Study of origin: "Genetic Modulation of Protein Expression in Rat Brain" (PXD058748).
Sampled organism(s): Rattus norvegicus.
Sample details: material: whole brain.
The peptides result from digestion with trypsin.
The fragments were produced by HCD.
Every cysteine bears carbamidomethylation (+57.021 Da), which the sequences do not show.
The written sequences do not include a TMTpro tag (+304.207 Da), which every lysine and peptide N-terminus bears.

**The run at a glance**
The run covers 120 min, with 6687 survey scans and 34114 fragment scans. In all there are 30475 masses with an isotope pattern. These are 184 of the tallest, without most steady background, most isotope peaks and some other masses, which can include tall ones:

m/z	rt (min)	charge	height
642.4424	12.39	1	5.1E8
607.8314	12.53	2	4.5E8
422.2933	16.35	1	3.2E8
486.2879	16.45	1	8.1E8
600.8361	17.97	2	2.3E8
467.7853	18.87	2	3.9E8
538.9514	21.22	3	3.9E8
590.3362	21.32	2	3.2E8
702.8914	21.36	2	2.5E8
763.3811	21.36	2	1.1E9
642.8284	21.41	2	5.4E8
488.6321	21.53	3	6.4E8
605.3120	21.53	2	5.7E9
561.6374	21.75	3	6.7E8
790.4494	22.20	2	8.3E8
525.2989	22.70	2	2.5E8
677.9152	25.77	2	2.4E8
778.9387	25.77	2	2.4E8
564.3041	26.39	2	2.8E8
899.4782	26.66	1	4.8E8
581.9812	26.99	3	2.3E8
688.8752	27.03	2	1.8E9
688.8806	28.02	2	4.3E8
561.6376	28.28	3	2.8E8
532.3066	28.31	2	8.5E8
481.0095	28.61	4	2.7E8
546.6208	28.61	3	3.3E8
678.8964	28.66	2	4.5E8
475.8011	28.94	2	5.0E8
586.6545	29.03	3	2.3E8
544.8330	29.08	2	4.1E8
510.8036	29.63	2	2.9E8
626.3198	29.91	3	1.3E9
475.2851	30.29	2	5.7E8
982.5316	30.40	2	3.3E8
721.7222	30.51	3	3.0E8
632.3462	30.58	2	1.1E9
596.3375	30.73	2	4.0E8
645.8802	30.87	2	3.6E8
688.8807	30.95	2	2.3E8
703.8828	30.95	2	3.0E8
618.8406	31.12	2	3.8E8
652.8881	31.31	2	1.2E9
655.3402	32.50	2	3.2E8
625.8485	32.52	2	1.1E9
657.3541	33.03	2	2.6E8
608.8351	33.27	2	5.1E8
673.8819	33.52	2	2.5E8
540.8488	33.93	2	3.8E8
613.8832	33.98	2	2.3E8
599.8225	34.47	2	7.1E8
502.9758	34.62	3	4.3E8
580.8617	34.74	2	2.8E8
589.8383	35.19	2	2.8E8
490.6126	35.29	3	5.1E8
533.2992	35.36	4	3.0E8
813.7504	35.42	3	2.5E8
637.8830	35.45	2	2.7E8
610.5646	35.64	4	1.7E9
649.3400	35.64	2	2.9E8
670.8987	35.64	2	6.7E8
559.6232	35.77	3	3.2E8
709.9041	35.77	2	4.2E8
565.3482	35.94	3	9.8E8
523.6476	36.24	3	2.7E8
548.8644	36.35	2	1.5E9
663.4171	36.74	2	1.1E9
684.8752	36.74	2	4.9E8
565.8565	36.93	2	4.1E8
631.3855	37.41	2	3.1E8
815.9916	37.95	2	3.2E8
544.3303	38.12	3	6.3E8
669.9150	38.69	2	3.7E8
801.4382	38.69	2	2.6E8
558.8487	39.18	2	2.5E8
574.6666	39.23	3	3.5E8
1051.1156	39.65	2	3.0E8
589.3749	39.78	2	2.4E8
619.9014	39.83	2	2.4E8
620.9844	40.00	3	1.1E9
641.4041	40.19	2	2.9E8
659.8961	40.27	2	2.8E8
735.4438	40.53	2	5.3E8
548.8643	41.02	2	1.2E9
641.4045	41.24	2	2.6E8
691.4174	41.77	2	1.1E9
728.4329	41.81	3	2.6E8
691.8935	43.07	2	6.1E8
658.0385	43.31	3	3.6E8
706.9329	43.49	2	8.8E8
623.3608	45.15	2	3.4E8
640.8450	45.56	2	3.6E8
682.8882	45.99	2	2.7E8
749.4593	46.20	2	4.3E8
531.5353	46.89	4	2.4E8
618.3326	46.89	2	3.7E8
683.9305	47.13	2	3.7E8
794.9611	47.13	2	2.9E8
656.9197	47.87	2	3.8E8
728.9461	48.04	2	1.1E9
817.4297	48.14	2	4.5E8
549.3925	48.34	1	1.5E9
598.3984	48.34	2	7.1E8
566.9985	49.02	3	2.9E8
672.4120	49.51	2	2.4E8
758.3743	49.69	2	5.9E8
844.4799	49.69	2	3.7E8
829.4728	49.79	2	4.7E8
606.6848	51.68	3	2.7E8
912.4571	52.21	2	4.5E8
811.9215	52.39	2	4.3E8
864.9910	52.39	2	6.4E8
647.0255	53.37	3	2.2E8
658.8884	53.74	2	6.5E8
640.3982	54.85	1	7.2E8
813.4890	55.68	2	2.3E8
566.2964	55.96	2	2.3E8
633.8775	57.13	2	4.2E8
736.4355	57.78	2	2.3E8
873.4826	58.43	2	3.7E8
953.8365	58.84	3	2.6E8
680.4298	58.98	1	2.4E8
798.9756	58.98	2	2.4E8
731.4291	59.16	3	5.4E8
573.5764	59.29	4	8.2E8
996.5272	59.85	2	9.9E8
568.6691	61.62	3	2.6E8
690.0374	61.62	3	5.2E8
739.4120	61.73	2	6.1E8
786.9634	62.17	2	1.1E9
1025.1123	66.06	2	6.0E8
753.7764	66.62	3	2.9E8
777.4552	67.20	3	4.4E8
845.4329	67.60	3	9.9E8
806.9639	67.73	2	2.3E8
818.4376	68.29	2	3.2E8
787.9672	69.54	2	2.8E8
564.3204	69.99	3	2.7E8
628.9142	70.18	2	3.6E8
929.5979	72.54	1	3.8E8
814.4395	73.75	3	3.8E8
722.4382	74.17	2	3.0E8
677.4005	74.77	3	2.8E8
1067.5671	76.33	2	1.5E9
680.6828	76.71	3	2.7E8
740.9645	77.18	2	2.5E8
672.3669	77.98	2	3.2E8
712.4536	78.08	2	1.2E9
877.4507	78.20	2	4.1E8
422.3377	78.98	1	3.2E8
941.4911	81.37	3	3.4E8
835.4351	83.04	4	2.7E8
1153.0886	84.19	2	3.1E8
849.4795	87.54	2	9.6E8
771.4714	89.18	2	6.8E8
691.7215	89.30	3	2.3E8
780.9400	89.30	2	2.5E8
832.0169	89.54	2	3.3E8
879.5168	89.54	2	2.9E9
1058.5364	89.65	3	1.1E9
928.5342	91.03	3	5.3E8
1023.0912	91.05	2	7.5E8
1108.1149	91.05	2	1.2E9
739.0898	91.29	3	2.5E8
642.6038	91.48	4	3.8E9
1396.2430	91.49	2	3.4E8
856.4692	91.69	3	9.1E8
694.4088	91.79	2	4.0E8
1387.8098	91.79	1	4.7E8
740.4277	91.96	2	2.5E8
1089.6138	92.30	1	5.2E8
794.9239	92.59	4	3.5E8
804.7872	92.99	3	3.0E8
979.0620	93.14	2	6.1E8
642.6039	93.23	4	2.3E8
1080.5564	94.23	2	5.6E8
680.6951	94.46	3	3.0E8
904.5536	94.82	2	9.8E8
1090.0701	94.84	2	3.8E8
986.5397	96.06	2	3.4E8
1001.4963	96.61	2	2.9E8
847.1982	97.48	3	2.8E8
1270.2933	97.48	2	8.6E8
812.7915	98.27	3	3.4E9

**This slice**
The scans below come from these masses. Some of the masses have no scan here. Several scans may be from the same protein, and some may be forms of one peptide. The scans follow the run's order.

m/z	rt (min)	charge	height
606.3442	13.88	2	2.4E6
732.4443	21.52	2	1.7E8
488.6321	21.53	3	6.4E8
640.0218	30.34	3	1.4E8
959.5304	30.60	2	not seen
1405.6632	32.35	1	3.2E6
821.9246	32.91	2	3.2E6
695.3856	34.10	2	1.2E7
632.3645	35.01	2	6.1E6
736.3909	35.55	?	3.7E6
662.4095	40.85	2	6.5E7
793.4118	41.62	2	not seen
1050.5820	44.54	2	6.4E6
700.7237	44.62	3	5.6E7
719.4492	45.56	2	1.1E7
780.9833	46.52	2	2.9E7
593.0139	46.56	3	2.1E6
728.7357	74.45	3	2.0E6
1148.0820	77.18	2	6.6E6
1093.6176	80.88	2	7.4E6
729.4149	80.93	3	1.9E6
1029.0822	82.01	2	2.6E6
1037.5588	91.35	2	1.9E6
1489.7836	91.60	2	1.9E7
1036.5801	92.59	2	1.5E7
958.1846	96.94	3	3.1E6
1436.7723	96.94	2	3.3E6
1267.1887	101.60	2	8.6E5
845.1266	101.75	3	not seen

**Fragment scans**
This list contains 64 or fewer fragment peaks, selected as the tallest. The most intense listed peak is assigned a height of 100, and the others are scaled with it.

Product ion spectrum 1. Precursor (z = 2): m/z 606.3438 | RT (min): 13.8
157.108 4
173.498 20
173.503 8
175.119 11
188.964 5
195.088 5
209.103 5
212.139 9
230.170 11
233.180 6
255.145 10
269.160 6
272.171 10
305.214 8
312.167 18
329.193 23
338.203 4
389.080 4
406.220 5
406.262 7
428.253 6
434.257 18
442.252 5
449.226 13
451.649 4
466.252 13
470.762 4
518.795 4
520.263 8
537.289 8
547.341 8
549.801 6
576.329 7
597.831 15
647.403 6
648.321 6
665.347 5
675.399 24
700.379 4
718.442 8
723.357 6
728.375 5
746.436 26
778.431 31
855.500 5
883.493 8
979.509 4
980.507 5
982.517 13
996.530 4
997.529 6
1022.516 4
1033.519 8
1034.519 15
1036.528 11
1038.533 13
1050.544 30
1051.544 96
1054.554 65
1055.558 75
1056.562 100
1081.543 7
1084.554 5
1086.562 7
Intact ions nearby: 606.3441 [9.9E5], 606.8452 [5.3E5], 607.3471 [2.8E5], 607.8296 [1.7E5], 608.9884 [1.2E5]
Marked peaks: y_7 = 778.431; b_4 = 746.436; b_3 = 675.399; y_3 = 329.193; b_1 = 434.257; y_3-NH3 = 312.167; precursor-NH3 2+ = 597.831; y_4 = 466.252; y_4-NH3 = 449.226; y_1 = 175.119; y_2 = 272.171; y_2-NH3 = 255.145; b_5 = 883.493; y_5-NH3 = 520.263; a_4 = 718.442; intact tag = 305.214; b_2 = 547.341; y_5 = 537.289; a_1 = 406.262; y_6-NH3 = 648.321; a_3 = 647.403; a_5 = 855.500; y_6 = 665.347; b_5 2+ = 442.252; y_1-H2O = 157.108; b_6 2+ = 470.762
Possible sequences: {"EIQAHGPR": "very strong, 99%"}
Source protein: Spectrin, beta, non-erythrocytic 4 (Sptbn4, A0A0G2K677)

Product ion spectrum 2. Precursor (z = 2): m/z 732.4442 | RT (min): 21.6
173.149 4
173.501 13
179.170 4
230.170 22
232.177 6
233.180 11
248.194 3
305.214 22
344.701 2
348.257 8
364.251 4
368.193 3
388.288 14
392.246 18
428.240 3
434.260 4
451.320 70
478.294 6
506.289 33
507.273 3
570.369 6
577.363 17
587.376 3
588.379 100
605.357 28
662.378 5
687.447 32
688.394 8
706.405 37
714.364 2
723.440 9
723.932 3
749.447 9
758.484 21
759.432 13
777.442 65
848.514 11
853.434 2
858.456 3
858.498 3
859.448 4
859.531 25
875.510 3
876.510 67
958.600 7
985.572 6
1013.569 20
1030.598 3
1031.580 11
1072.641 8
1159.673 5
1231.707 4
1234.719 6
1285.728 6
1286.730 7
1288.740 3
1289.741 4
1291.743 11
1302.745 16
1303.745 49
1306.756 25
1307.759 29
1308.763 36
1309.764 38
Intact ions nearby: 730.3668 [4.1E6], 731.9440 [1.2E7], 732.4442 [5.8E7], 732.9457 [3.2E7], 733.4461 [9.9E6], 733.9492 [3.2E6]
Marked peaks: y_2 = 588.379; y_1 = 451.320; b_6 = 876.510; b_5 = 777.442; b_4 = 706.405; b_2 = 506.289; y_3 = 687.447; b_3 = 605.357; y_5 = 859.531; intact tag = 305.214; y_4 = 758.484; b_7 = 1013.569; b_1 = 392.246; a_3 = 577.363; b_5-H2O = 759.432; a_6 = 848.514; precursor-H2O 2+ = 723.440; a_5 = 749.447; y_7 = 1072.641; b_4-H2O = 688.394; y_6 = 958.600; a_7 = 985.572; a_2 = 478.294; y_2-H2O = 570.369; a_1 = 364.251; b_6-H2O = 858.498; precursor-NH3 2+ = 723.932
Possible sequences: {"SNVTAVHK": "very strong, 99%"}
Source protein: Isocitrate dehydrogenase [NAD] subunit alpha, mitochondrial (Idh3a, Q99NA5)

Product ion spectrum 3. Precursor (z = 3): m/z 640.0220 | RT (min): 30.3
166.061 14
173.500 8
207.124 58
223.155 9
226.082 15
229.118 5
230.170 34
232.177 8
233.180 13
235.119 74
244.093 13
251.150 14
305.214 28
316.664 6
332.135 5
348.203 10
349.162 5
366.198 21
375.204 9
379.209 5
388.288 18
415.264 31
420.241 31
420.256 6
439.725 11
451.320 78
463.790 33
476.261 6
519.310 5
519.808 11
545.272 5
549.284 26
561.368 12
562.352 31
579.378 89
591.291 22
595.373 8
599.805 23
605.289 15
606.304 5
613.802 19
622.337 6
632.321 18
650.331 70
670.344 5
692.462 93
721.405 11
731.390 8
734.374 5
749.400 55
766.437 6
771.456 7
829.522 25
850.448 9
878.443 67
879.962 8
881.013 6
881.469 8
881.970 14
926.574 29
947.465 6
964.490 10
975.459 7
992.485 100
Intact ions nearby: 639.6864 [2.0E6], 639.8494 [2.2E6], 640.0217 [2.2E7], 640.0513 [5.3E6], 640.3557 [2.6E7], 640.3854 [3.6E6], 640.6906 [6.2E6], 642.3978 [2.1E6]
Marked peaks: b_6 = 992.485; y_3 = 692.462; y_2 = 579.378; y_1 = 451.320; internal PH = 235.119; b_3 = 650.331; b_5 = 878.443; internal PH-CO = 207.124; b_4 = 749.400; y_5 2+ = 463.790; y_4 2+ = 415.264; y_2-NH3 = 562.352; b_1 = 420.241; y_5 = 926.574; intact tag = 305.214; b_2 = 549.284; y_4 = 829.522; b_8 2+ = 613.802; b_3-H2O = 632.321; b_8-NH3 2+ = 605.289; internal EN-H2O = 226.082; internal HL = 251.150; internal EN = 244.093; y_2-H2O = 561.368; a_4 = 721.405; a_6 = 964.490; internal PHL = 348.203; a_5 = 850.448; internal HL-CO = 223.155; b_4-H2O = 731.390; b_6-NH3 = 975.459; internal PHLQ = 476.261; a_3 = 622.337; b_9 2+ = 670.344; internal NPH = 349.162; internal VE = 229.118; b_10 2+ = 734.374; internal HLQ = 379.209
Possible sequences: {"DETVENPHLQK": "very strong, 99%"}
Source protein: Protein SCAI (Scai, A0A8I6GB80)

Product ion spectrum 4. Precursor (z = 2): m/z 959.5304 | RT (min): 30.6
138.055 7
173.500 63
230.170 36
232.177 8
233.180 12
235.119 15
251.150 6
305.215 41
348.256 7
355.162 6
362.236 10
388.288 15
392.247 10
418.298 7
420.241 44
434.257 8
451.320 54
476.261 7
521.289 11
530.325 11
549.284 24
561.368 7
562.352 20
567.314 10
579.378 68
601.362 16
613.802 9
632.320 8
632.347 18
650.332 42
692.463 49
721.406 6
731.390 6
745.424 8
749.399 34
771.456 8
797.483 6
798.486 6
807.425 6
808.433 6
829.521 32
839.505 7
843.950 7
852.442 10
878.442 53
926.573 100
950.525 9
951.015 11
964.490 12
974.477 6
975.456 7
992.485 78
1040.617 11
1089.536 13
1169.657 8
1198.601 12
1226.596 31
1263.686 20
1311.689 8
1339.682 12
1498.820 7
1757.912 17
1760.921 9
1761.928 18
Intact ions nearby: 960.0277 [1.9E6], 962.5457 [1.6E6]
The same neutral mass as scan 3, in a different charge state and at about the same time. Shared peaks include that scan's b_5, b_6, b_8 2+, y_1, y_2, y_3, y_4 and y_5.
Marked peaks: y_5 = 926.573; b_6 = 992.485; y_2 = 579.378; y_1 = 451.320; b_5 = 878.442; y_3 = 692.463; b_1 = 420.241; b_3 = 650.332; intact tag = 305.215; b_4 = 749.399; y_4 = 829.521; b_8 = 1226.596; b_2 = 549.284; y_2-NH3 = 562.352; internal PH = 235.119; b_7 = 1089.536; a_6 = 964.490; b_9 = 1339.682; a_8 = 1198.601; y_6 = 1040.617; a_2 = 521.289; precursor-NH3 2+ = 951.015; a_1 = 392.247; b_8 2+ = 613.802; precursor-H2O 2+ = 950.525; b_3-H2O = 632.320; y_7 = 1169.657; a_9 = 1311.689; y_2-H2O = 561.368; b_6-NH3 = 975.456; internal PHLQ = 476.261; y_10 = 1498.820; a_4 = 721.406; b_6-H2O = 974.477; b_4-H2O = 731.390; internal HL = 251.150
Possible sequences: {"DETVENPHLQK": "very strong, 99%"}
Source protein: Protein SCAI (Scai, A0A8I6GB80)

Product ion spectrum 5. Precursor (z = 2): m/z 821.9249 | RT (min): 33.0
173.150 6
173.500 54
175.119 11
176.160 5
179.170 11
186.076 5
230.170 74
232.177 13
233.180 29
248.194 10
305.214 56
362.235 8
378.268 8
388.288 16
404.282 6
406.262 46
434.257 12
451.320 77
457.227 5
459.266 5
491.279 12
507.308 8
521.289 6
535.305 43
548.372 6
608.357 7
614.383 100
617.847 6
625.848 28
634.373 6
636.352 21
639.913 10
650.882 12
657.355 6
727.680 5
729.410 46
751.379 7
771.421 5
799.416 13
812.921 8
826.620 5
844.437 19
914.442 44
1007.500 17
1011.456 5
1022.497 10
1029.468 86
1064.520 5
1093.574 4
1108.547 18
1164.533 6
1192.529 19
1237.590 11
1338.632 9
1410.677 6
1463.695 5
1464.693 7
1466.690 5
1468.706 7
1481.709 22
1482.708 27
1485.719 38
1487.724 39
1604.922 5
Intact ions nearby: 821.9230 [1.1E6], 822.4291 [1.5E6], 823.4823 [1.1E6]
Marked peaks: y_2 = 614.383; b_6 = 1029.468; y_1 = 451.320; intact tag = 305.214; b_1 = 406.262; y_3 = 729.410; b_5 = 914.442; b_2 = 535.305; b_3 = 636.352; y_4 = 844.437; b_7 = 1192.529; y_6 = 1108.547; y_5 = 1007.500; b_4 = 799.416; y_7 = 1237.590; a_2 = 507.308; precursor-H2O 2+ = 812.921; a_1 = 378.268; a_3 = 608.357; a_7 = 1164.533; b_6-H2O = 1011.456; a_4 = 771.421
Possible sequences: {"TETYDDYK": "very strong, 99%"}
Source protein: Microtubule-associated protein 2 (Map2, P15146)

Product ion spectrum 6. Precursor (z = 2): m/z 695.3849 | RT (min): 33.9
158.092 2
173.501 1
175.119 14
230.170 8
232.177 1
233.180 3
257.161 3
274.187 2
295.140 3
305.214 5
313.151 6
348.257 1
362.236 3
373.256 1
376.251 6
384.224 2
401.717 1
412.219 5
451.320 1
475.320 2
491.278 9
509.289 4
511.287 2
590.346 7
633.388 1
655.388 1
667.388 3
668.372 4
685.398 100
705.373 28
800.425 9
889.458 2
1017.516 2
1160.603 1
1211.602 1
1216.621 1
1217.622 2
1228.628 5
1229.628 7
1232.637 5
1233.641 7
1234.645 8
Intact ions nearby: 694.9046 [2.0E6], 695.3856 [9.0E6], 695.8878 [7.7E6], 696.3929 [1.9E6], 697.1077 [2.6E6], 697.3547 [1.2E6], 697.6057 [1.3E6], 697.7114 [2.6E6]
Marked peaks: y_6 = 685.398; b_4 = 705.373; y_1 = 175.119; y_7 = 800.425; b_3 = 590.346; internal PSQ = 313.151; internal PSQV = 412.219; intact tag = 305.214; y_6-NH3 = 668.372; y_6-H2O = 667.388; b_1 = 362.236; y_2-NH3 = 257.161; internal PSQ-H2O = 295.140; b_7 = 1017.516; b_2 = 475.320; internal PSQVV = 511.287; b_6 = 889.458; y_2 = 274.187; y_1-NH3 = 158.092; y_3 = 373.256
Possible sequences: {"GLDDPSQVVR": "very strong, 99%"}
Source protein: Importin 4 (Predicted), isoform CRA_b (Ipo4, A6KH24)

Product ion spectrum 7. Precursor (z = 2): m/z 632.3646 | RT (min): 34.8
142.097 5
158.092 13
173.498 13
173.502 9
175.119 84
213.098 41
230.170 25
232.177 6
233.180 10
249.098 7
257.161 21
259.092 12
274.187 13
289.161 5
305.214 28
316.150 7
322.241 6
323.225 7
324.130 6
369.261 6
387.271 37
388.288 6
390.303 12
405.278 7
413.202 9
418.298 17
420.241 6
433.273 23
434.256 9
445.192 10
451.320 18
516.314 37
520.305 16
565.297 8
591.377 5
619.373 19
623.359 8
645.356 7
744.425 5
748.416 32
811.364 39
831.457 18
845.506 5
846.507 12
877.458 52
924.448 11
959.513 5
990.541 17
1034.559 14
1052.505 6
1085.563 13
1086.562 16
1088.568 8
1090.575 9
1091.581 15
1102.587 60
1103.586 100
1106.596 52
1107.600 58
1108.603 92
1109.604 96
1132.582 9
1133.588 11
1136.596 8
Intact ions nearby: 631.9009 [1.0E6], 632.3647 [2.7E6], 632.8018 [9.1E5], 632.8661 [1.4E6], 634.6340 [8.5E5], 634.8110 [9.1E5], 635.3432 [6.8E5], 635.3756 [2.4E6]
Marked peaks: y_1 = 175.119; b_5 = 877.458; y_4 = 516.314; y_3 = 387.271; b_4 = 748.416; intact tag = 305.214; b_1 = 433.273; y_2-NH3 = 257.161; b_3 = 619.373; y_7 = 831.457; b_6 = 990.541; b_2 = 520.305; y_2 = 274.187; y_1-NH3 = 158.092; internal SVEE = 445.192; precursor-H2O 2+ = 623.359; internal SVE = 316.150; y_5 = 645.356; a_1 = 405.278; y_3-H2O = 369.261; a_3 = 591.377; y_6 = 744.425
Possible sequences: {"QSVEEIVR": "very strong, 99%"}
Source protein: Phosphoglucomutase-like protein 5 (Pgm5, D3ZVR9)

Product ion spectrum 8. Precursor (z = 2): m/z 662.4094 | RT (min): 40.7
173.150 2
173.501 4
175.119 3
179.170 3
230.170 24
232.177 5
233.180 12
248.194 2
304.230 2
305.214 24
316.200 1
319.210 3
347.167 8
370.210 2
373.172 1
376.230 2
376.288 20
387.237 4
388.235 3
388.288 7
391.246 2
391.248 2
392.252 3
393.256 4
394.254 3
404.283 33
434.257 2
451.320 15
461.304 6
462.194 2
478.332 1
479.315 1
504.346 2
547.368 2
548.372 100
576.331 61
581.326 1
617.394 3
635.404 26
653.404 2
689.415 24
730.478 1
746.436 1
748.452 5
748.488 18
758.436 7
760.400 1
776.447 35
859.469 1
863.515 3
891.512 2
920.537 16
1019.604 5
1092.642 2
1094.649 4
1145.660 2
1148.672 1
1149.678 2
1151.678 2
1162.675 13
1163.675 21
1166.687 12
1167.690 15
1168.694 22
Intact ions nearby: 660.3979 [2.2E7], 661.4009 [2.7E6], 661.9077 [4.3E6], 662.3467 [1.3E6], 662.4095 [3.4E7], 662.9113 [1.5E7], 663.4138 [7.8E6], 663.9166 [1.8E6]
Marked peaks: y_2 = 548.372; b_3 = 576.331; b_5 = 776.447; b_1 = 404.283; y_3 = 635.404; b_4 = 689.415; intact tag = 305.214; a_1 = 376.288; y_4 = 748.488; y_6 = 920.537; y_1 = 451.320; b_5-H2O = 758.436; b_2 = 461.304; a_5 = 748.452; y_5 = 863.515; y_3-H2O = 617.394; precursor-H2O 2+ = 653.404; y_4-H2O = 730.478; internal GDLS = 373.172
Possible sequences: {"VGDLSPK": "very strong, 99%"}
Source protein: SEC14-like protein 2 (Sec14l2, Q99MS0) (or a close relative)

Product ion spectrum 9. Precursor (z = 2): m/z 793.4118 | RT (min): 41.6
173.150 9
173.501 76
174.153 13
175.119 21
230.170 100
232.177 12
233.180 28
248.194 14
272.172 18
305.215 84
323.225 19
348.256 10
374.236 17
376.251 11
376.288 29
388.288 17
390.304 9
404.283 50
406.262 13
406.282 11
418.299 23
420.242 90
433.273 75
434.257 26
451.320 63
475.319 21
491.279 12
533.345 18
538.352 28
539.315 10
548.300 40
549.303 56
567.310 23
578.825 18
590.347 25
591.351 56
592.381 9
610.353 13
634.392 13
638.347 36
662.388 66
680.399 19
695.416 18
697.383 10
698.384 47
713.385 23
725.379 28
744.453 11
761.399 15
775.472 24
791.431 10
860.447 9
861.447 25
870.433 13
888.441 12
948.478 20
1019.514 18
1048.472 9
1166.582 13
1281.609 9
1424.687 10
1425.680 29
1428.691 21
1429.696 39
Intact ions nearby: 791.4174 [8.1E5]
Marked peaks: b_1 = 420.242; intact tag = 305.215; y_1 = 451.320; b_2-H2O = 549.303; y_3 = 698.384; b_3 = 638.347; y_2 = 538.352; b_4 = 725.379; y_4 = 861.447; b_2 = 567.310; y_5 = 948.478; y_6 = 1019.514; b_5-H2O = 870.433; y_7 = 1166.582; a_3 = 610.353; b_5 = 888.441; a_2 = 539.315; a_4 = 697.383; b_6 = 1048.472; a_5 = 860.447
Possible sequences: {"DFASYCSK": "very strong, 99%"}
Source protein: Protein unc-13 homolog A (Unc13a, Q62768)

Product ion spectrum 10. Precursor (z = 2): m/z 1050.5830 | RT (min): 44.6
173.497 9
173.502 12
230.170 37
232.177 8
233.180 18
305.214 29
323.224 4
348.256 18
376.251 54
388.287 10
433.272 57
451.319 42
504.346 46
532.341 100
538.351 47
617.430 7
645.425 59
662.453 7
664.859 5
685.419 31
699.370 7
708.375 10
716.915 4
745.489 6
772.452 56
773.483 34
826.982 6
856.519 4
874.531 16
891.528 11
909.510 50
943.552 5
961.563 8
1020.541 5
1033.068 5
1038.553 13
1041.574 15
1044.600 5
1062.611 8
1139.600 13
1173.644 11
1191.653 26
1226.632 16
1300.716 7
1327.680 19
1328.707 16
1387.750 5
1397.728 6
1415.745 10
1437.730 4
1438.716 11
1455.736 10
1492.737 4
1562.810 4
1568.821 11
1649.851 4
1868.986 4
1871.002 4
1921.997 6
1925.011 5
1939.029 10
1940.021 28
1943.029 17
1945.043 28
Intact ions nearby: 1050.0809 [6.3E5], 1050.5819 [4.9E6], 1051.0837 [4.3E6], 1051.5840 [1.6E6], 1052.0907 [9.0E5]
Marked peaks: b_3 = 532.341; b_4 = 645.425; b_2 = 433.272; y_4 = 772.452; b_1 = 376.251; y_5 = 909.510; y_2 = 538.351; a_3 = 504.346; y_1 = 451.319; b_5 = 773.483; y_3 = 685.419; intact tag = 305.214; b_9 = 1191.653; y_9 = 1327.680; a_1 = 348.256; b_10 = 1328.707; y_8 = 1226.632; b_6 = 874.531; precursor-H2O 2+ = 1041.574; y_7 = 1139.600; y_6 = 1038.553; y_11 = 1568.821; b_9-H2O = 1173.644; y_10-NH3 = 1438.716; b_11 = 1415.745; y_10 = 1455.736; b_11 2+ = 708.375; b_7 = 961.563; b_8 = 1062.611; b_11-H2O 2+ = 699.370; a_4 = 617.430; a_10 = 1300.716; a_5 = 745.489; b_11-H2O = 1397.728; b_8-H2O = 1044.600; b_10 2+ = 664.859; y_6-H2O = 1020.541; b_7-H2O = 943.552; a_11 = 1387.750; b_6-H2O = 856.519; y_10-H2O = 1437.730; b_13 = 1649.851; b_12 = 1562.810
Possible sequences: {"AGVIQTSTEHSFSK": "very strong, 99%"}
Source protein: a variant or close relative of Microtubule-associated protein 2 (Map2, P15146)

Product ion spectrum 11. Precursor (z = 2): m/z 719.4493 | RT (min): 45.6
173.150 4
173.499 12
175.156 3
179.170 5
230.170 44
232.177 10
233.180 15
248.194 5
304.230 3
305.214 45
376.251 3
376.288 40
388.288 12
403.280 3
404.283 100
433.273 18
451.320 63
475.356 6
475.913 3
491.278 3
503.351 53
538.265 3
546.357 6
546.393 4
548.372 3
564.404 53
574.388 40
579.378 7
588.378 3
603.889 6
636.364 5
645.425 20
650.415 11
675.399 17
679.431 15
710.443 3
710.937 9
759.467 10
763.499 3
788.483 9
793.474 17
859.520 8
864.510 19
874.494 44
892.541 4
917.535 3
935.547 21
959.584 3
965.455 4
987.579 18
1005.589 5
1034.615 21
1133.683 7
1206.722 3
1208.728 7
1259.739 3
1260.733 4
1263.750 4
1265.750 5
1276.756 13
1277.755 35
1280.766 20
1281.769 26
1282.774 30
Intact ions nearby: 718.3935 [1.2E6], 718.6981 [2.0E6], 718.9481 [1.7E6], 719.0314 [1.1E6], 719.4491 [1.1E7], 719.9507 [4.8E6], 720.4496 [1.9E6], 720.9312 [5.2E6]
Marked peaks: b_1 = 404.283; y_1 = 451.320; b_2 = 503.351; y_2 = 564.404; intact tag = 305.214; b_6 = 874.494; a_1 = 376.288; b_3 = 574.388; y_6 = 935.547; y_7 = 1034.615; b_4 = 645.425; y_5 = 864.510; b_7 = 987.579; y_4 = 793.474; y_3 = 679.431; b_5 = 759.467; precursor-NH3 2+ = 710.937; a_2 = 475.356; a_3 = 546.393; a_7 = 959.584; precursor-H2O 2+ = 710.443; y_6-H2O = 917.535
Possible sequences: {"VVAANDLK": "very strong, 99%"}
Source protein: Protein unc-13 homolog A (Unc13a, Q62768) (or a close relative)

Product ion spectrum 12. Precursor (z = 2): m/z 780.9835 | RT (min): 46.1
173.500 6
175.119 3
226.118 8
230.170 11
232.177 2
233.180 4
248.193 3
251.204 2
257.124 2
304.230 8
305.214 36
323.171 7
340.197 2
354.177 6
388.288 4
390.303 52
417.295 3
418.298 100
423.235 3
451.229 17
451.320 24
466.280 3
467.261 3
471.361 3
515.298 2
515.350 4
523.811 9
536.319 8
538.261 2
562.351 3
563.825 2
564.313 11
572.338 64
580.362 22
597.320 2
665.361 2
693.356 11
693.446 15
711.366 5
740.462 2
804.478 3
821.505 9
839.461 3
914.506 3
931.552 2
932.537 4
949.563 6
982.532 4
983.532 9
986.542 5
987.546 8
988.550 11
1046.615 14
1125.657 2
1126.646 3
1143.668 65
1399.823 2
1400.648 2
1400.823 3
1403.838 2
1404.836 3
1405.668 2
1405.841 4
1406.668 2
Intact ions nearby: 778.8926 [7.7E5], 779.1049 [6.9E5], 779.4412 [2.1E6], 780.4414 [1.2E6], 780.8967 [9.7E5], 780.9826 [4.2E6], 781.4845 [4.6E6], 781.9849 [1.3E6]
Marked peaks: b_1 = 418.298; y_7 = 1143.668; y_7 2+ = 572.338; a_1 = 390.303; intact tag = 305.214; y_1 = 451.320; y_2 = 580.362; internal PPQQ = 451.229; y_3 = 693.446; y_6 = 1046.615; internal PPQQIE = 693.356; internal PPQQI = 564.313; y_6 2+ = 523.811; y_4 = 821.505; internal PQ = 226.118; internal PPQ = 323.171; internal PQQ = 354.177; y_5 = 949.563; y_5-NH3 = 932.537; b_2 = 515.350; internal PQQI = 467.261; y_4-NH3 = 804.478; y_2-H2O = 562.351; y_5-H2O 2+ = 466.280; y_7-NH3 = 1126.646; y_6-NH3 2+ = 515.298; y_7-H2O = 1125.657; internal QQ = 257.124; b_4 = 740.462; y_5-H2O = 931.552; y_7-NH3 2+ = 563.825
Possible sequences: {"LPPQQIEK": "very strong, 99%"}
Source protein: F-actin-capping protein subunit beta (Capzb, Q5XI32)

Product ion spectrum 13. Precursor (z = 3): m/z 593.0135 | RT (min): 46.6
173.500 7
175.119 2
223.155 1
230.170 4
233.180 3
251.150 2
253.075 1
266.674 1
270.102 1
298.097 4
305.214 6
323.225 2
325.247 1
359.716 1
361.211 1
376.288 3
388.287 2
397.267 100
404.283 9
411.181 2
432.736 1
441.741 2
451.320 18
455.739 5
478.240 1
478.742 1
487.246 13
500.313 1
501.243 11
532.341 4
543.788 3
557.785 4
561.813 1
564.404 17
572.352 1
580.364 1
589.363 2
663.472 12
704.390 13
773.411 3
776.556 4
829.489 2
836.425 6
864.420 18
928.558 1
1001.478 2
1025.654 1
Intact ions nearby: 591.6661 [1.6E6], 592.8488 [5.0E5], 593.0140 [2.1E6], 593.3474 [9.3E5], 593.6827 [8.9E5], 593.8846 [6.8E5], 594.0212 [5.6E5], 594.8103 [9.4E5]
Marked peaks: b_5 = 864.420; y_1 = 451.320; y_2 = 564.404; b_4 = 704.390; y_3 = 663.472; b_6 2+ = 501.243; b_1 = 404.283; intact tag = 305.214; a_5 = 836.425; b_7 2+ = 557.785; b_2 = 532.341; y_4 = 776.556; a_1 = 376.288; b_3 = 589.363; b_6 = 1001.478; internal CHL = 411.181
Possible sequences: {"VQGDCHLVLK": "very strong, 99%"}
Source protein: BAI1-associated protein 3 (Baiap3, A0ABK0LCH6)

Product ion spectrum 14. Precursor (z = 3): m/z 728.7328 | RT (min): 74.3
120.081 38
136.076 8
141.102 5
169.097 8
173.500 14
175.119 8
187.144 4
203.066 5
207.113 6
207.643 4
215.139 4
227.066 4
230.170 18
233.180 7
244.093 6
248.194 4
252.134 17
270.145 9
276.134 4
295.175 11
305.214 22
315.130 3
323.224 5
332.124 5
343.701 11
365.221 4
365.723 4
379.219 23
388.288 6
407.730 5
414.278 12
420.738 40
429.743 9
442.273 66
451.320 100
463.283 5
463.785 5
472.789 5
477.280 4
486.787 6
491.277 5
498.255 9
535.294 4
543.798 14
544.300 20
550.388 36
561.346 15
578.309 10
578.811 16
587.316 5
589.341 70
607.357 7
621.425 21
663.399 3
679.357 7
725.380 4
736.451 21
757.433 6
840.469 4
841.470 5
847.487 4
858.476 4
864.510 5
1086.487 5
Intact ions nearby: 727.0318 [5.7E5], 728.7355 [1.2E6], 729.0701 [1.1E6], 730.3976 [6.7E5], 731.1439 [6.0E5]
Marked peaks: y_1 = 451.320; b_2 = 589.341; b_1 = 442.273; b_5-H2O 2+ = 420.738; imm F = 120.081; y_2 = 550.388; b_4 2+ = 379.219; intact tag = 305.214; y_4 = 736.451; y_3 = 621.425; internal PAT-H2O = 252.134; a_2 = 561.346; b_7 2+ = 543.798; a_1 = 414.278; b_2 2+ = 295.175; b_3 2+ = 343.701; b_8-H2O 2+ = 578.309; internal PATID = 498.255; b_5 2+ = 429.743; internal PAT = 270.145; internal PA = 169.097; internal QD = 244.093; b_4 = 757.433; y_5 = 864.510; b_8 2+ = 587.316; internal PA-CO = 141.102; internal DS = 203.066; b_6-H2O 2+ = 477.280; b_5-H2O = 840.469; internal FQ = 276.134; y_5-NH3 = 847.487; internal TI-CO = 187.144; b_5 = 858.476; internal TI = 215.139; internal QDA = 315.130
Possible sequences: {"HFPATIDSFQDAVK": "very strong, 99%"}
Source protein: Brefeldin A-inhibited guanine nucleotide-exchange protein 1 (Arfgef1, D4A631)

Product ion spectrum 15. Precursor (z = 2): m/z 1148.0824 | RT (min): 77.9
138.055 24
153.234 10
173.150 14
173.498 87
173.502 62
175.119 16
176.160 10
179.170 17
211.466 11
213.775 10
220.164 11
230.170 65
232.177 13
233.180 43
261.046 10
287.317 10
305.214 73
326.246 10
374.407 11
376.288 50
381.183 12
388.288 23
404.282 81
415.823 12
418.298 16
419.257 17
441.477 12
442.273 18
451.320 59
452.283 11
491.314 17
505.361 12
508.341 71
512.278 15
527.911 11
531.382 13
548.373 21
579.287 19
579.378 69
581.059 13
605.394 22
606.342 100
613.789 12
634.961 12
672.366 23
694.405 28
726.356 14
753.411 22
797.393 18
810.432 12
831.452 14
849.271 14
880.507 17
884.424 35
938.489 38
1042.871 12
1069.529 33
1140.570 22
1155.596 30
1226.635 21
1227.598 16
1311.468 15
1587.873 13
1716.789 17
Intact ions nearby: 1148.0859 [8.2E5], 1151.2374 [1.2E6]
Marked peaks: b_3 = 606.342; b_1 = 404.282; intact tag = 305.214; y_2 = 508.341; y_3 = 579.378; y_1 = 451.320; a_1 = 376.288; b_6 = 938.489; b_7 = 1069.529; y_9 = 1155.596; y_4 = 694.405; b_8 = 1140.570; b_4 = 753.411; y_10 = 1226.635; y_6 = 880.507; b_2 = 491.314; b_14 = 1716.789; b_9 = 1227.598; b_5 = 810.432
Possible sequences: {"VSDFGQMASGMSVDAGK": "very strong, 99%"}
Source protein: Microtubule-associated protein 2 (Map2, P15146)

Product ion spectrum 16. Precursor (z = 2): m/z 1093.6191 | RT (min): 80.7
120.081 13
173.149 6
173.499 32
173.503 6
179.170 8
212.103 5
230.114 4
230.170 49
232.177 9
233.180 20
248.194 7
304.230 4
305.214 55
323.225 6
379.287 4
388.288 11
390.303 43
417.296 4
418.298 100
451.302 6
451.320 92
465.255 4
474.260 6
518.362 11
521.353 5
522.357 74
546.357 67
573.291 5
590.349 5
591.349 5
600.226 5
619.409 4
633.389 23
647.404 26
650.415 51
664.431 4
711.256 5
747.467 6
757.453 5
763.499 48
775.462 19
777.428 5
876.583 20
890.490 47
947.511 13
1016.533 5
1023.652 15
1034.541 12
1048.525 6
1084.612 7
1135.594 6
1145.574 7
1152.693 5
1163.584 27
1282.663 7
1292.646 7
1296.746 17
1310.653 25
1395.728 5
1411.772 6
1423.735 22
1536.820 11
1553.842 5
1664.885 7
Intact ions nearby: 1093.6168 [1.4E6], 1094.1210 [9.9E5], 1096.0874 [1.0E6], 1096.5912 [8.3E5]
Marked peaks: b_1 = 418.298; y_1 = 451.320; y_2 = 522.357; b_2 = 546.357; intact tag = 305.214; y_3 = 650.415; y_4 = 763.499; b_5 = 890.490; a_1 = 390.303; b_8 = 1163.584; b_3 = 647.404; b_9 = 1310.653; y_3-NH3 = 633.389; b_10 = 1423.735; y_5 = 876.583; b_4 = 775.462; y_9 = 1296.746; y_6 = 1023.652; b_6 = 947.511; imm F = 120.081; b_7 = 1034.541; a_2 = 518.362; b_11 = 1536.820; a_9 = 1282.663; precursor-H2O 2+ = 1084.612; b_9-H2O = 1292.646; b_12 = 1664.885; b_8-H2O = 1145.574; y_10 = 1411.772; a_4 = 747.467; a_8 = 1135.594; y_7 = 1152.693; b_7-H2O = 1016.533; b_4-H2O = 757.453; internal QT-H2O = 212.103; a_3 = 619.409; internal QT = 230.114
Possible sequences: {"LQTQDGSEFLLQAK": "very strong, 99%"}
Source protein: Spectrin, beta, non-erythrocytic 4 (Sptbn4, A0A0G2K677)

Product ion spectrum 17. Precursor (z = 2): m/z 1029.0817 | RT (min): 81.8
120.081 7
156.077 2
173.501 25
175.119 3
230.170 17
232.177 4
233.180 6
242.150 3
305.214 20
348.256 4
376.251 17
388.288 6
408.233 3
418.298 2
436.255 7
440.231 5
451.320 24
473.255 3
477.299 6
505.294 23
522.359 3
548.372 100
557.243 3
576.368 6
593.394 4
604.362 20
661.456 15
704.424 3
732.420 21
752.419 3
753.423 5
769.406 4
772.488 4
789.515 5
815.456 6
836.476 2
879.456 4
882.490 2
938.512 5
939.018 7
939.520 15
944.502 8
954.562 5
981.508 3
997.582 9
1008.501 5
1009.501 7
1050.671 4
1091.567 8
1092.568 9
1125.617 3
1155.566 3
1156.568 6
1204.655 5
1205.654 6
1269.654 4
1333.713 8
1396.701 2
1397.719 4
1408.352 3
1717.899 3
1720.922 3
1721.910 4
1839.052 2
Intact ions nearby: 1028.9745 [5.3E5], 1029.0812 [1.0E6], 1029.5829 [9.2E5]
Marked peaks: y_2 = 548.372; y_1 = 451.320; b_2 = 505.294; b_4 = 732.420; b_3 = 604.362; intact tag = 305.214; b_1 = 376.251; y_3 = 661.456; b_7-CH4SO isotope = 1092.568; b_6-CH4SO = 944.502; b_7-CH4SO = 1091.567; imm F = 120.081; b_8-CH4SO isotope = 1205.654; a_2 = 477.299; b_5-CH4SO = 815.456; a_3 = 576.368; b_6 = 1008.501; b_8-CH4SO = 1204.655; y_4 = 789.515; b_5 = 879.456; a_1 = 348.256; y_4-NH3 = 772.488; a_4 = 704.424; internal IQ = 242.150; b_7 = 1155.566; b_9 = 1396.701
Possible sequences: {"AEVQM(+15.99)EFIQLPK": "very strong, 99%"}
Source protein: Microtubule-associated protein 2 (Map2, P15146)

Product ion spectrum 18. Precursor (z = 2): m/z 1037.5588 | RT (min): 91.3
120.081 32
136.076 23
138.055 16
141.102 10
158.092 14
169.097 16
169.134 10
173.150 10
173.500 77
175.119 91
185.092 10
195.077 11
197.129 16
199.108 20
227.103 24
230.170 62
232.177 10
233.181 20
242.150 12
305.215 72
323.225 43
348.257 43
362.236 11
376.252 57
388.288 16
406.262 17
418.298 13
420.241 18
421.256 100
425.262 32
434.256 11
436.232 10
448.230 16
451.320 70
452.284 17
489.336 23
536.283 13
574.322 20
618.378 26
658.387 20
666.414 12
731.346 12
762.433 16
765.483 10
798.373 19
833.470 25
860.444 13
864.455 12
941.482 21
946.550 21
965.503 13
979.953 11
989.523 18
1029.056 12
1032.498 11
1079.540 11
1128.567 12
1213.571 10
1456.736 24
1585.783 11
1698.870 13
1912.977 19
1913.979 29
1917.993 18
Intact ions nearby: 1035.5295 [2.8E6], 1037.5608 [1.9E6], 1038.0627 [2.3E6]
Marked peaks: y_3 = 421.256; y_1 = 175.119; intact tag = 305.215; b_1 = 376.252; a_1 = 348.257; imm F = 120.081; b_3 = 618.378; b_6 = 833.470; y_14 = 1456.736; imm Y = 136.076; b_2 = 489.336; b_7 = 946.550; b_5 = 762.433; y_1-NH3 = 158.092; y_9 = 965.503; y_16 = 1698.870; y_4 = 536.283; y_8 = 864.455; y_10 = 1128.567; precursor-NH3 2+ = 1029.056; y_15 = 1585.783
Possible sequences: {"ALEGSALYTGSALDFVR": "very strong, 99%"}
Source protein: Collagen alpha-3(VI) chain (Col6a3, A0A8I6AHL9)

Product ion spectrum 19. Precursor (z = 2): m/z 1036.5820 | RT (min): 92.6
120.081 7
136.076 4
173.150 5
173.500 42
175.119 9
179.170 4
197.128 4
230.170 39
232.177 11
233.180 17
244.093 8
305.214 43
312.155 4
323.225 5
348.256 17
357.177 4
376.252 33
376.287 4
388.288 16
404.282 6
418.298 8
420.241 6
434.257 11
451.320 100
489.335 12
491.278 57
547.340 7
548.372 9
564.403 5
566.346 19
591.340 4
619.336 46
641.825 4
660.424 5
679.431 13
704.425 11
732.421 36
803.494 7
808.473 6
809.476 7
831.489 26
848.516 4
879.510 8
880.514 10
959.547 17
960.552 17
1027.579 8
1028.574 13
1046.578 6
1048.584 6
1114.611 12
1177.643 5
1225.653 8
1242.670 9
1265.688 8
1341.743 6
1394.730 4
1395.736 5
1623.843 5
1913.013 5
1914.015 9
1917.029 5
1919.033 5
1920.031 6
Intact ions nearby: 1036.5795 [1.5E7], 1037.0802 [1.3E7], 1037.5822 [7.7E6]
Marked peaks: y_1 = 451.320; b_2 = 491.278; b_3 = 619.336; intact tag = 305.214; b_4 = 732.421; b_1 = 376.252; b_5 = 831.489; y_2 = 566.346; b_6 isotope = 960.552; b_6 = 959.547; a_1 = 348.256; y_3 = 679.431; b_7-H2O = 1028.574; a_4 = 704.425; y_5 = 879.510; precursor-H2O 2+ = 1027.579; internal DQ = 244.093; a_5 = 803.494; imm F = 120.081; y_4 = 808.473; b_7 = 1046.578; a_3 = 591.340; internal DQL = 357.177
Possible sequences: {"ADQLVQSFAELDK": "very strong, 99%"}
Source protein: Spectrin, beta, non-erythrocytic 4 (Sptbn4, A0A0G2K677)

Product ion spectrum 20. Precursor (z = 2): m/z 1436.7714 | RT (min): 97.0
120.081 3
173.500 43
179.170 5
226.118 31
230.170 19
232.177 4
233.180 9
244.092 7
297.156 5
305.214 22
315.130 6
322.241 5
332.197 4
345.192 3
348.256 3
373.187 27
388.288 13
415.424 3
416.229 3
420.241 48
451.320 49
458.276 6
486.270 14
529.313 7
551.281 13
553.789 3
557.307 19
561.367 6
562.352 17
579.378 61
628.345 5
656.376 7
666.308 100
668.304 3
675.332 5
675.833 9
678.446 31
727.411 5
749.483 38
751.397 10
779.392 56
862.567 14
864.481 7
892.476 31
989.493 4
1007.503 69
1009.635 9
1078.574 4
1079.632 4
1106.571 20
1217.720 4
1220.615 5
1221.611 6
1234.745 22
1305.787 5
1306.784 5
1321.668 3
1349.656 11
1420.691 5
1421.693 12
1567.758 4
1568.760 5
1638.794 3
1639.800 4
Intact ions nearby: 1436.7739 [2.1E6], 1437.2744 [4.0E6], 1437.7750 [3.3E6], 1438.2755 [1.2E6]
Marked peaks: b_3 = 666.308; b_6 = 1007.503; y_2 = 579.378; b_4 = 779.392; y_1 = 451.320; b_1 = 420.241; y_4 = 749.483; y_3 = 678.446; b_5 = 892.476; internal PQ = 226.118; internal PQF = 373.187; y_8 = 1234.745; intact tag = 305.214; b_7 = 1106.571; internal PQFLA = 557.307; y_2-NH3 = 562.352; internal PQFL = 486.270; y_5 = 862.567; b_2 = 551.281; b_9 = 1349.656; a_4 = 751.397; y_6 = 1009.635; a_5 = 864.481; internal NE = 244.092; internal PQFLAV = 656.376; b_8 isotope = 1221.611; y_2-H2O = 561.367; internal NEA = 315.130; b_10 = 1420.691; b_8 = 1220.615; b_11 isotope = 1568.760; y_9 isotope = 1306.784; internal APQ = 297.156; y_9 = 1305.787; b_6-H2O = 989.493; b_11 = 1567.758; a_7 = 1078.574; internal FLA = 332.197; b_12 isotope = 1639.800; y_8-NH3 = 1217.720; imm F = 120.081; b_12 = 1638.794; a_9 = 1321.668
Possible sequences: {"DMDLIDVNEAFAPQFLAVQK": "very strong, 99%"}
Source protein: 3-ketoacyl-CoA thiolase, mitochondrial (Acaa2, P13437)

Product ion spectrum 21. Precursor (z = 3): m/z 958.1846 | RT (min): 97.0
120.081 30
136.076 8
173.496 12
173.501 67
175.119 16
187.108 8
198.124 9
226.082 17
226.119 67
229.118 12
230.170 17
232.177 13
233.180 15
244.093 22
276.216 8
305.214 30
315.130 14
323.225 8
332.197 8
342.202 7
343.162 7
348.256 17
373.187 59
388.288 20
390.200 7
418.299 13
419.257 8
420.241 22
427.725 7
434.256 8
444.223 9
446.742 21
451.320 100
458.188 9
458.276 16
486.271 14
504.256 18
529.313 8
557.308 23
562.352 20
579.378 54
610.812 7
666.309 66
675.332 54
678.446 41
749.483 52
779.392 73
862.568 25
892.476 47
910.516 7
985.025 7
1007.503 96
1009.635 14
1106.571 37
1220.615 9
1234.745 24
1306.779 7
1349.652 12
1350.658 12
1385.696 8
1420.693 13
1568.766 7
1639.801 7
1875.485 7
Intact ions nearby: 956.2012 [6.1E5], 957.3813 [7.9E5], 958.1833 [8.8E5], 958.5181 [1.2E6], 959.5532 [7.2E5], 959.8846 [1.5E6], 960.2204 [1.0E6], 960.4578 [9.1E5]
Same neutral mass as scan 20, in a different charge state and at about the same time. The peaks in common include that scan's b_10, y_1, y_2, y_3, y_4, y_5, y_6 and y_8.
Marked peaks: y_1 = 451.320; b_6 = 1007.503; b_4 = 779.392; internal PQ = 226.119; b_3 = 666.309; internal PQF = 373.187; y_2 = 579.378; y_4 = 749.483; b_5 = 892.476; y_3 = 678.446; b_7 = 1106.571; intact tag = 305.214; imm F = 120.081; y_5 = 862.568; y_8 = 1234.745; internal PQFLA = 557.308; b_1 = 420.241; internal NE = 244.093; y_2-NH3 = 562.352; internal NE-H2O = 226.082; y_6 = 1009.635; internal NEA = 315.130; internal PQFL = 486.271; b_10 = 1420.693; b_9 isotope = 1350.658; b_9 = 1349.652; internal DL = 229.118; internal PQ-CO = 198.124; b_8 = 1220.615; internal DVNE = 458.188; internal FAPQ = 444.223; internal FLA = 332.197; internal VNE = 343.162; internal DLI = 342.202
Possible sequences: {"DMDLIDVNEAFAPQFLAVQK": "very strong, 99%"}
Source protein: 3-ketoacyl-CoA thiolase, mitochondrial (Acaa2, P13437)

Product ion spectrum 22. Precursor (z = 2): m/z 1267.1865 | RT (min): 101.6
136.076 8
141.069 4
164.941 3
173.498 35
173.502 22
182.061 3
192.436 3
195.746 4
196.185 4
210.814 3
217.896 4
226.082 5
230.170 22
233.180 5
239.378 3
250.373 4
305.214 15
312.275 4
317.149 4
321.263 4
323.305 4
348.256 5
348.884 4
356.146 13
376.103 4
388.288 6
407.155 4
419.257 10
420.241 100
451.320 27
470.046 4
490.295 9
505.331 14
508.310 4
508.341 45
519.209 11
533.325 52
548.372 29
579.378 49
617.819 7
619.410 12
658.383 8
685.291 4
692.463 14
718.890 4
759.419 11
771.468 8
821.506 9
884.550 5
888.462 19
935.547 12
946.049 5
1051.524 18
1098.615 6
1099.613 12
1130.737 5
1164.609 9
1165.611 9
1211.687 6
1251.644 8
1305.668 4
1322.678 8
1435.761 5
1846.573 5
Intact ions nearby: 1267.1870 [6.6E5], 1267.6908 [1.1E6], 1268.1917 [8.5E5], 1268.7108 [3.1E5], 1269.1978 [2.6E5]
Marked peaks: b_1 = 420.241; b_2 = 533.325; y_3 = 579.378; y_2 = 508.341; y_1 = 451.320; b_5 = 888.462; b_6 = 1051.524; intact tag = 305.214; y_4 = 692.463; a_2 = 505.331; internal PEE = 356.146; y_6 = 935.547; internal PEEY = 519.209; b_4 = 759.419; y_5 = 821.506; b_7 isotope = 1165.611; b_7 = 1164.609; imm Y = 136.076; b_9 = 1322.678; b_8 = 1251.644; y_8 = 1211.687; y_7 = 1098.615; b_10 = 1435.761; internal YNE = 407.155
Possible sequences: {"DLPEEYLSAIYNEIAGK": "very strong, 99%"}
Source protein: Brefeldin A-inhibited guanine nucleotide-exchange protein 1 (Arfgef1, D4A631)

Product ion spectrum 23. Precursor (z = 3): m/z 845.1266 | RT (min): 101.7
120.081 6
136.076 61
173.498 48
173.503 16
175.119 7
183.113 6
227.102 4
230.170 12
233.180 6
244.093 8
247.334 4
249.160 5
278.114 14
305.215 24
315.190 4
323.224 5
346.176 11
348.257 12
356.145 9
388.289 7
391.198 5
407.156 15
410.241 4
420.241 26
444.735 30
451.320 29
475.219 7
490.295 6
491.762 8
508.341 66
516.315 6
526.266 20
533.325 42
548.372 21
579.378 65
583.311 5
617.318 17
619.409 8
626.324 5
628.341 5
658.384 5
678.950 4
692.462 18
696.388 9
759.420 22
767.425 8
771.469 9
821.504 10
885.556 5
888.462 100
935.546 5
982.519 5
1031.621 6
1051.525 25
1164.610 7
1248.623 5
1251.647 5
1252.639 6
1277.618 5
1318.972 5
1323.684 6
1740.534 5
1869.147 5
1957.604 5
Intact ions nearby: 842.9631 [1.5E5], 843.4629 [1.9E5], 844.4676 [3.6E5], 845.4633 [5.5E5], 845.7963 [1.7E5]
The same neutral mass as scan 22, in a different charge state and at about the same time. Shared peaks include scan 22's b_7, b_8, y_1, y_2, y_3, y_4, y_5 and y_6.
Marked peaks: b_5 = 888.462; y_2 = 508.341; y_3 = 579.378; imm Y = 136.076; b_2 = 533.325; y_1 = 451.320; b_1 = 420.241; b_6 = 1051.525; intact tag = 305.215; b_4 = 759.420; y_4 = 692.462; internal YNE = 407.156; internal YN = 278.114; y_5 = 821.504; internal PEE = 356.145; internal NE = 244.093; b_7 = 1164.610; b_8 isotope = 1252.639; internal IYN = 391.198; y_6 = 935.546; b_8 = 1251.647; internal PE = 227.102
Possible sequences: {"DLPEEYLSAIYNEIAGK": "very strong, 99%"}
Source protein: Brefeldin A-inhibited guanine nucleotide-exchange protein 1 (Arfgef1, D4A631)

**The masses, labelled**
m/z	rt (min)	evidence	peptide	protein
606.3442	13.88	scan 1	EIQAHGPR	Sptbn4
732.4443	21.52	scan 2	SNVTAVHK	Idh3a
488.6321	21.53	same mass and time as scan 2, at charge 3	SNVTAVHK	Idh3a
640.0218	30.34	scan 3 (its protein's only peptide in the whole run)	DETVENPHLQK	Scai (rests on one peptide)
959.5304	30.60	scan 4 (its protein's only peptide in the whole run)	DETVENPHLQK	Scai (rests on one peptide)
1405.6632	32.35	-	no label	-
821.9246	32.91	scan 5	TETYDDYK	Map2
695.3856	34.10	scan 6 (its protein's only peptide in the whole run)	GLDDPSQVVR	Ipo4 (rests on one peptide)
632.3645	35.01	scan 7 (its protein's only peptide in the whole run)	QSVEEIVR	Pgm5 (rests on one peptide)
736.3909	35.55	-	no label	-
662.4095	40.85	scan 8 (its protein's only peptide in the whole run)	VGDLSPK	Sec14l2 (or a close relative) (rests on one peptide)
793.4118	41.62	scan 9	DFASYCSK	Unc13a
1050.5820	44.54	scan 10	AGVIQTSTEHSFSK	a variant or close relative of Map2
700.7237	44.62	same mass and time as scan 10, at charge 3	AGVIQTSTEHSFSK	a variant or close relative of Map2
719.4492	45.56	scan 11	VVAANDLK	Unc13a (or a close relative)
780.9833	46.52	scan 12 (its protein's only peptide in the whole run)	LPPQQIEK	Capzb (rests on one peptide)
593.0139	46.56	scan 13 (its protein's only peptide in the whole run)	VQGDCHLVLK	Baiap3 (rests on one peptide)
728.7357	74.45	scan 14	HFPATIDSFQDAVK	Arfgef1
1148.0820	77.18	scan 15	VSDFGQMASGMSVDAGK	Map2
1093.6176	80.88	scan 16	LQTQDGSEFLLQAK	Sptbn4
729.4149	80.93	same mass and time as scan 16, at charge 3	LQTQDGSEFLLQAK	Sptbn4
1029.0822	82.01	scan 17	AEVQM(+15.99)EFIQLPK	Map2
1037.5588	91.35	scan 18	ALEGSALYTGSALDFVR	Col6a3
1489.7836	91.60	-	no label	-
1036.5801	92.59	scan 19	ADQLVQSFAELDK	Sptbn4
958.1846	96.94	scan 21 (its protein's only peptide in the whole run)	DMDLIDVNEAFAPQFLAVQK	Acaa2 (rests on one peptide)
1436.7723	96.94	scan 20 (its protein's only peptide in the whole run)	DMDLIDVNEAFAPQFLAVQK	Acaa2 (rests on one peptide)
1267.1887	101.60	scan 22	DLPEEYLSAIYNEIAGK	Arfgef1
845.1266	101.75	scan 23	DLPEEYLSAIYNEIAGK	Arfgef1

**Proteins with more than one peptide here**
- Scans 1, 16 and 19: 3 peptides of Spectrin, beta, non-erythrocytic 4 (Sptbn4, A0A0G2K677). These scans cover residues 1456-1468, 1607-1614 and 2542-2555 of its 2609 residues.
- Scans 5, 10, 15 and 17: 4 peptides of Microtubule-associated protein 2 (Map2, P15146) or of its close relatives.
- Scans 9 and 11: 2 peptides of Protein unc-13 homolog A (Unc13a, Q62768). These scans cover residues 1252-1259 and 1583-1590 of its 1735 residues. 1 of the peptides could also come from a close relative.
- Scans 14, 22 and 23: 2 peptides of Brefeldin A-inhibited guanine nucleotide-exchange protein 1 (Arfgef1, D4A631). These scans cover residues 861-877 and 1309-1322 of its 1846 residues.